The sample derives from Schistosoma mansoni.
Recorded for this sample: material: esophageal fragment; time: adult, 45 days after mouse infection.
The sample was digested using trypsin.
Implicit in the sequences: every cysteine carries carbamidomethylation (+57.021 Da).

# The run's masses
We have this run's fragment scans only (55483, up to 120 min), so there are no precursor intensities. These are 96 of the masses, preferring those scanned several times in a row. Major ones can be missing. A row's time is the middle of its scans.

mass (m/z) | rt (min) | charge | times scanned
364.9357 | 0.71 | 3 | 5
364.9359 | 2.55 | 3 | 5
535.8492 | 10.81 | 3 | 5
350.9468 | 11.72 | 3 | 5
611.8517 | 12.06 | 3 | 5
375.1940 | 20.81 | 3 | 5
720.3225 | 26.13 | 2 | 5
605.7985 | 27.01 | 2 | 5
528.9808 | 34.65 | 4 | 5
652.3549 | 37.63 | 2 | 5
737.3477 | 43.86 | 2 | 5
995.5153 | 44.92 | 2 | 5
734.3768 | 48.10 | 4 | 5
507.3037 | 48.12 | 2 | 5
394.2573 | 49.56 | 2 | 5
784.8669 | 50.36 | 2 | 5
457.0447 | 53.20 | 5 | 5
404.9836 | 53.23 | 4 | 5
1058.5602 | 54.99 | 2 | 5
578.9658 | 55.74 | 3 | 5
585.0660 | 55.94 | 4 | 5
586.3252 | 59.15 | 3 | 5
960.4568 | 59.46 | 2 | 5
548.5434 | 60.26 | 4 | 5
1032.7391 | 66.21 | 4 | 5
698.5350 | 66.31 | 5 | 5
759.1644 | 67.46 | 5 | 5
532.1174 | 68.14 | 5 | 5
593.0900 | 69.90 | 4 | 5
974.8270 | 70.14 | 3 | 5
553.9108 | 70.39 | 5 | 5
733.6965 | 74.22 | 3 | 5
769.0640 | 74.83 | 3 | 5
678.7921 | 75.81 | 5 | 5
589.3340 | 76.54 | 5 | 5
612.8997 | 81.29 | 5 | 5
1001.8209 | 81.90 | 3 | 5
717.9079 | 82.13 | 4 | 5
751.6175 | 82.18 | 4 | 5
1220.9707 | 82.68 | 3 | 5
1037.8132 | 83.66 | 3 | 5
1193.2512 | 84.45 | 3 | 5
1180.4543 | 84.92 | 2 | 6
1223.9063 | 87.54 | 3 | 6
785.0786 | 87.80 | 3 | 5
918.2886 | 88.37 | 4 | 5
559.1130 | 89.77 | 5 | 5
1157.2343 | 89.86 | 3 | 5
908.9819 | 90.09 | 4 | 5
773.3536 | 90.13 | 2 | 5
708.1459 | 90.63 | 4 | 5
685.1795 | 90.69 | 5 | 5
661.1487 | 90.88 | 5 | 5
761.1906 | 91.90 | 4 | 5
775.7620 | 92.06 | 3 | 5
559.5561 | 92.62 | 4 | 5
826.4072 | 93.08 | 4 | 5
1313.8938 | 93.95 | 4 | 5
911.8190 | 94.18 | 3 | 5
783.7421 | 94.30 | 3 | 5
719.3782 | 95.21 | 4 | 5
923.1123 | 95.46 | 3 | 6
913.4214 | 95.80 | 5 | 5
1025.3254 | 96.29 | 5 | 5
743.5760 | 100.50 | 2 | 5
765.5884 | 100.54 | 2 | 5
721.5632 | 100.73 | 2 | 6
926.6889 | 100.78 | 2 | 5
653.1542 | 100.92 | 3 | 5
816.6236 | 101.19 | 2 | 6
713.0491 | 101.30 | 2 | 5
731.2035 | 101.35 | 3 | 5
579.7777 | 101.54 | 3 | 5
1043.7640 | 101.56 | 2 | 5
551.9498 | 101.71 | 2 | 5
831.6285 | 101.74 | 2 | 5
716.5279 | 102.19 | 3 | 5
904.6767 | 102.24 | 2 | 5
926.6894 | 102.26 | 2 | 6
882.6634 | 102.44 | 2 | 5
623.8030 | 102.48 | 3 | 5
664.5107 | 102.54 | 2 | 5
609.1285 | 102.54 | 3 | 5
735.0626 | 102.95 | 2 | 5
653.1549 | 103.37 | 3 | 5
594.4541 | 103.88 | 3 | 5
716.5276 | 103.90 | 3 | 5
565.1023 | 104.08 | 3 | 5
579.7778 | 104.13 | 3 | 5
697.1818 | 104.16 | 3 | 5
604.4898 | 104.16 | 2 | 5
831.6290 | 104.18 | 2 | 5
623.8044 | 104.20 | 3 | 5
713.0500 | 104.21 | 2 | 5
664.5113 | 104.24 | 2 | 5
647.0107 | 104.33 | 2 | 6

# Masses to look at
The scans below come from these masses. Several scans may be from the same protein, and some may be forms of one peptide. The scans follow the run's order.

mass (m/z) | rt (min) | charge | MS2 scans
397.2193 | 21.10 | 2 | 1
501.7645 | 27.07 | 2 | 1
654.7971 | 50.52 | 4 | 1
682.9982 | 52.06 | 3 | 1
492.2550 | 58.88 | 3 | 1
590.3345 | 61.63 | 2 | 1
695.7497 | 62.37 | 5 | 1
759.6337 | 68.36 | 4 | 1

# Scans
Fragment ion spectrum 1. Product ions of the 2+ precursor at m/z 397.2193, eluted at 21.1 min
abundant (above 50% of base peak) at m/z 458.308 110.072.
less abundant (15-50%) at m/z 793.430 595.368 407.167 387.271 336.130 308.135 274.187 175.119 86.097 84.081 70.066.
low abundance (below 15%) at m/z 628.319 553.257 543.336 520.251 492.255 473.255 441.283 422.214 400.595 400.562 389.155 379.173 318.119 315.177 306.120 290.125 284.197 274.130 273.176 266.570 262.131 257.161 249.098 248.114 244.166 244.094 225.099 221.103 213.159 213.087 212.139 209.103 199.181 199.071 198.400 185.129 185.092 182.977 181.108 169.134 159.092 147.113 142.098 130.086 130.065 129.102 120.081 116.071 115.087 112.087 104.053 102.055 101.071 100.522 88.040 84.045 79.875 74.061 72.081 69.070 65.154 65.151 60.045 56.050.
Top hit: (-17.03)-QSHAIVR (99%)
Fragment matches:
175.119  y1
274.187  y2
387.271  y3
458.308  y4
595.368  y5
199.071  b2
336.130  b3
407.167  b4
520.251  b5
257.161  y2-NH3
441.283  y4-NH3
318.119  b3-H2O
389.155  b4-H2O
84.045  a1
308.135  a3
379.173  a4
492.255  a5
793.430  p
181.108  int. HA-CO
185.129  int. AI
209.103  int. HA
213.159  int. IV
225.099  int. SH
284.197  int. AIV
60.045  immonium S
72.081  immonium V
86.097  immonium L/I
101.071  immonium Q
110.072  immonium H
112.087  immonium R-NH3

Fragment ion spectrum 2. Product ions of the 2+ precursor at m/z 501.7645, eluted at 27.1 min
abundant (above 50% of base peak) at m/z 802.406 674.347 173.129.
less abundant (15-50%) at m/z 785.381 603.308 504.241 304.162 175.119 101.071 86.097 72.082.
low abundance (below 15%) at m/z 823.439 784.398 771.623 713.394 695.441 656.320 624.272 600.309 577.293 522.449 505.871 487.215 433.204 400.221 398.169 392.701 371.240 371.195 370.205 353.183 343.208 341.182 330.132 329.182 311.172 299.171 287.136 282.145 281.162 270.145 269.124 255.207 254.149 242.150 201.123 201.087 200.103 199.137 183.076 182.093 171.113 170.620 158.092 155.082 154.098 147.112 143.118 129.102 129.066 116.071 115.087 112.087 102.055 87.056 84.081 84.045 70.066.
Top hit: SIQAVAEER (99%)
Fragment matches:
175.119  y1
304.162  y2
433.204  y3
504.241  y4
603.308  y5
674.347  y6
802.406  y7
201.123  b2
329.182  b3
400.221  b4
158.092  y1-NH3
287.136  y2-NH3
487.215  y4-NH3
784.398  y7-H2O
785.381  y7-NH3
392.701  y7-H2O^2
311.172  b3-H2O
173.129  a2
143.118  int. AV-CO
171.113  int. AV
183.076  int. AE-H2O
200.103  int. QA
201.087  int. AE
242.150  int. IQ
299.171  int. QAV
330.132  int. AEE
371.195  int. AVAE
72.082  immonium V
84.045  immonium E-H2O
86.097  immonium L/I
101.071  immonium Q
102.055  immonium E
112.087  immonium R-NH3

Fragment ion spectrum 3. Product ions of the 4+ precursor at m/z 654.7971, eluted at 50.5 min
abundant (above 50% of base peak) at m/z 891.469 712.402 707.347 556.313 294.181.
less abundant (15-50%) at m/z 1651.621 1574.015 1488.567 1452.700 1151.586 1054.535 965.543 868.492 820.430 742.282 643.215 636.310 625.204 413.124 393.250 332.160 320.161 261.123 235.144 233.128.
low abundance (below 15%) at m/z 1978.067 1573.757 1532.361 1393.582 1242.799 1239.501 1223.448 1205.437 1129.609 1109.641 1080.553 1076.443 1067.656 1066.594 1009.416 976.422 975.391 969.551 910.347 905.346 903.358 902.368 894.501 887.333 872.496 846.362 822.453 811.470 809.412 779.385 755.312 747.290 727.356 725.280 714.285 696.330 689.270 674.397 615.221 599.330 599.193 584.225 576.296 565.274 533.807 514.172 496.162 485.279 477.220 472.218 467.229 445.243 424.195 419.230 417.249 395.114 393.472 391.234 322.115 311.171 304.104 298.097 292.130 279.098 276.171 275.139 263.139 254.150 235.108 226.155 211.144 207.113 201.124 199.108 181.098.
Top hit: DCHTEVYCGTHQYPGVGVYVFK (99%)
Fragment matches:
294.181  y2
393.250  y3
556.313  y4
712.402  y6
811.470  y7
868.492  y8
965.543  y9
413.124  b3
514.172  b4
643.215  b5
742.282  b6
905.346  b7
1223.448  b10
1488.567  b12
1651.621  b13
903.358  b15^2
276.171  y2-H2O
395.114  b3-H2O
496.162  b4-H2O
625.204  b5-H2O
887.333  b7-H2O
1205.437  b10-H2O
615.221  a5
714.285  a6
233.128  int. YP-CO
235.144  int. VY-CO
254.150  int. PGV
261.123  int. YP
263.139  int. VY
292.130  int. QY
298.097  int. CH
311.171  int. PGVG
320.161  int. GVY
419.230  int. VGVY
424.195  int. GTHQ
Probably co-isolated: SAPYALAAEFNR (2+), giving y4 565.274, y5 636.310, y6 707.347, y7 820.430, y8 891.469, y9 1054.535, y10 1151.586

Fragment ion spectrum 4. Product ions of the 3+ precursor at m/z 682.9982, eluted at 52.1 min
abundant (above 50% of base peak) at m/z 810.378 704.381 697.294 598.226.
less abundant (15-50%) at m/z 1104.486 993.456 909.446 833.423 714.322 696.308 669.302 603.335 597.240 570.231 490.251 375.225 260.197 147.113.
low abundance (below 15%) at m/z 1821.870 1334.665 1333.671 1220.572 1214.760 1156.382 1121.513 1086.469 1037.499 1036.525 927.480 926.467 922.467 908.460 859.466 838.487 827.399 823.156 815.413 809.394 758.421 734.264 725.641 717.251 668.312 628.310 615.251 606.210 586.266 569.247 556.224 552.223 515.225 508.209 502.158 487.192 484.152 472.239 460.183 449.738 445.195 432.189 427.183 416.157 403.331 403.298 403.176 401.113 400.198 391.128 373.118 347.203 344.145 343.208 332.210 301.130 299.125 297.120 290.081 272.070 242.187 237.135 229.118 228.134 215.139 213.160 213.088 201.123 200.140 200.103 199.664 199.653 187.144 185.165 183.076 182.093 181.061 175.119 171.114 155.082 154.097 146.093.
Top hit: QADYHVLVQCETLDDLK (99%)
Fragment matches:
147.113  y1
260.197  y2
375.225  y3
490.251  y4
603.335  y5
704.381  y6
833.423  y7
993.456  y8
1121.513  y9
1220.572  y10
1333.671  y11
200.103  b2
615.251  b5
714.322  b6
827.399  b7
926.467  b8
242.187  y2-H2O
472.239  y4-H2O
815.413  y7-H2O
1104.486  y9-NH3
182.093  b2-H2O
183.076  b2-NH3
297.120  b3-H2O
460.183  b4-H2O
597.240  b5-H2O
598.226  b5-NH3
299.125  b5-H2O^2
696.308  b6-H2O
697.294  b6-NH3
809.394  b7-H2O
810.378  b7-NH3
908.460  b8-H2O
909.446  b8-NH3
1036.525  b9-H2O
1037.499  b9-NH3
185.165  int. VL-CO
187.144  int. TL-CO
200.140  int. VQ-CO
201.123  int. LD-CO
213.160  int. VL
215.139  int. TL
228.134  int. VQ
229.118  int. LD
237.135  int. HV
272.070  int. CE-H2O
290.081  int. CE
301.130  int. YH
344.145  int. LDD
373.118  int. CET-H2O
391.128  int. CET
400.198  int. YHV
416.157  int. DYH
445.195  int. TLDD
487.192  int. ADYH
515.225  int. DYHV
1334.665  y11 iso1

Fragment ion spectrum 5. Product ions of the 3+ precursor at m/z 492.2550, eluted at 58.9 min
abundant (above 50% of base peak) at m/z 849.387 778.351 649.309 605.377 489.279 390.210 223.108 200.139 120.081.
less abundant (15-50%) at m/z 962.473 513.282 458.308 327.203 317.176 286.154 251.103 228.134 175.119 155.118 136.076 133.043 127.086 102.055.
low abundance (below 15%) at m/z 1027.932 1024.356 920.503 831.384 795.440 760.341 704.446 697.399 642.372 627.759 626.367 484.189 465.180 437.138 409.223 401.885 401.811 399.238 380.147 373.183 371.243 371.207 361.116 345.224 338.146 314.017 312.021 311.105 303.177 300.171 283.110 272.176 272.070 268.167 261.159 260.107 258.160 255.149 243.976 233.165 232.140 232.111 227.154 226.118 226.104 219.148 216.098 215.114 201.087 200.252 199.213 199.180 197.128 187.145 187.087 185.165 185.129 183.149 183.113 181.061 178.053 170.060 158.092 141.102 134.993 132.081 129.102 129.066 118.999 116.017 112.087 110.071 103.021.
Top hit: NIVWIAECVSQR (99%)
Fragment matches:
175.119  y1
303.177  y2
390.210  y3
489.279  y4
649.309  y5
778.351  y6
849.387  y7
962.473  y8
228.134  b2
327.203  b3
513.282  b4
626.367  b5
697.399  b6
158.092  y1-NH3
286.154  y2-NH3
373.183  y3-NH3
760.341  y6-H2O
831.384  y7-H2O
200.139  a2
185.129  int. IA
201.087  int. AE
216.098  int. SQ
232.111  int. CV-CO
260.107  int. CV
272.176  int. WI-CO
300.171  int. WI
361.116  int. AEC
371.207  int. WIA
399.238  int. IVW
102.055  immonium E
112.087  immonium R-NH3
133.043  immonium C(cam)

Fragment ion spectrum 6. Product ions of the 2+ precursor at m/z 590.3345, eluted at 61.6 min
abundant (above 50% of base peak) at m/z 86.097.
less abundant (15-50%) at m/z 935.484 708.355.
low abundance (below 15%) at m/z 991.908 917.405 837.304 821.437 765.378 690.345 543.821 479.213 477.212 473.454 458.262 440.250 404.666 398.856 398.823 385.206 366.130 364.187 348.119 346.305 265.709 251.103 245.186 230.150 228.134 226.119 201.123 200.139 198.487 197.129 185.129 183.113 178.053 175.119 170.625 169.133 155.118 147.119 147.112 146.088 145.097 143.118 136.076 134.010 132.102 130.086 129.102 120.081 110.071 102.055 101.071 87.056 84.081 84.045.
Top hit: TKIDSYINIL (99%)
Fragment matches:
132.102  y1
245.186  y2
230.150  b2
458.262  b4
708.355  b6
821.437  b7
935.484  b8
440.250  b4-H2O
690.345  b6-H2O
200.139  int. IN-CO
228.134  int. IN
251.103  int. SY
348.119  int. DSY-H2O
364.187  int. SYI
366.130  int. DSY
479.213  int. IDSY
84.081  immonium K-NH3
86.097  immonium L/I
87.056  immonium N
136.076  immonium Y

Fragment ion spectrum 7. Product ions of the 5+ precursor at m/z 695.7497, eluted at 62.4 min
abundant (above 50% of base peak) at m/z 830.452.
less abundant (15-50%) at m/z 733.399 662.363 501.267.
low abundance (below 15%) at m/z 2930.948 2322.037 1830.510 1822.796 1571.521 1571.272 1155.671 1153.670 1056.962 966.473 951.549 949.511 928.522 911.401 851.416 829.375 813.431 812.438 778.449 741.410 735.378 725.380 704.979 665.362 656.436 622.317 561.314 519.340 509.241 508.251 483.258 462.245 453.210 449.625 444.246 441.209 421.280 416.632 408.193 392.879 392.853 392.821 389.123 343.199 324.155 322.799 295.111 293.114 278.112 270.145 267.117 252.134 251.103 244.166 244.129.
Top hit: SAVKDPHDENAESDKDFPEPLPLIPATVWTR (90%)
Fragment matches:
462.245  y3
561.314  y4
662.363  y5
733.399  y6
830.452  y7
1153.670  y10
501.267  b5
735.378  b7
2322.037  b21
812.438  y7-H2O
813.431  y7-NH3
483.258  b5-H2O
244.129  int. KD
252.134  int. PAT-H2O
270.145  int. PAT
324.155  int. PEP
343.199  int. VKD
421.280  int. PLPL

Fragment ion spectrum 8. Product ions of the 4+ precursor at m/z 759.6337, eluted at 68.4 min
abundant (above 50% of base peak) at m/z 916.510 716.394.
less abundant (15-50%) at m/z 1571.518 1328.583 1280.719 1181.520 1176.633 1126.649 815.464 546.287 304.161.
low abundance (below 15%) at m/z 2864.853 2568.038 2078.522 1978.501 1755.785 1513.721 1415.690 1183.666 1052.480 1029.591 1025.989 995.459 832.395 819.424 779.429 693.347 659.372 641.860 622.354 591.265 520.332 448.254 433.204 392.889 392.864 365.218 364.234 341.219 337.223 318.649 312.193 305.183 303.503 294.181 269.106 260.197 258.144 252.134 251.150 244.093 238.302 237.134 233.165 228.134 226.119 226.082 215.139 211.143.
Top hit: LHLHDTDYGEFLANEPGPLTVGIIEER (99%)
Fragment matches:
304.161  y2
433.204  y3
546.287  y4
659.372  y5
716.394  y6
815.464  y7
916.510  y8
1029.591  y9
1126.649  y10
1183.666  y11
1280.719  y12
251.150  b2
364.234  b3
832.395  b7
995.459  b8
1052.480  b9
1181.520  b10
591.265  b10^2
1328.583  b11
1755.785  b15
211.143  int. PL
215.139  int. LT
226.082  int. NE-H2O
244.093  int. NE
252.134  int. PGP
258.144  int. TVG
294.181  int. PLT-H2O
312.193  int. PLT
365.218  int. PGPL

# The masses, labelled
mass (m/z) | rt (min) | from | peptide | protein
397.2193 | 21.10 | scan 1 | (-17.03)-QSHAIVR | Ribosomal protein L15 (Q15ET9)
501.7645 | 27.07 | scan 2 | SIQAVAEER | Ribosomal protein L15 (Q15ET9)
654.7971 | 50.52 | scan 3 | DCHTEVYCGTHQYPGVGVYVFK | GOLD domain-containing protein (A0A5K4EUT3)
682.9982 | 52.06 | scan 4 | QADYHVLVQCETLDDLK | V-type proton ATPase subunit (A0A3Q0KI67)
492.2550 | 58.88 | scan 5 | NIVWIAECVSQR | V-type proton ATPase subunit (A0A3Q0KI67)
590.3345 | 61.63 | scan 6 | TKIDSYINIL | V-type proton ATPase subunit (A0A3Q0KI67)
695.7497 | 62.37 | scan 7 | SAVKDPHDENAESDKDFPEPLPLIPATVWTR | GOLD domain-containing protein (A0A5K4EUT3)
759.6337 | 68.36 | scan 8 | LHLHDTDYGEFLANEPGPLTVGIIEER | V-type proton ATPase subunit (A0A3Q0KI67)

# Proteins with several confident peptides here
- Scans 1 and 2: 2 peptides of Ribosomal protein L15 (Q15ET9). These scans cover residues 32-38 and 97-105 of its 237 residues.
- Scans 3 and 7: 2 peptides of GOLD domain-containing protein (A0A5K4EUT3). These scans cover residues 119-149 and 386-407 of its 428 residues.
- Scans 4, 5, 6 and 8: 4 peptides of V-type proton ATPase subunit (A0A3Q0KI67). These scans cover residues 33-76, 331-342 and 345-354 of its 354 residues.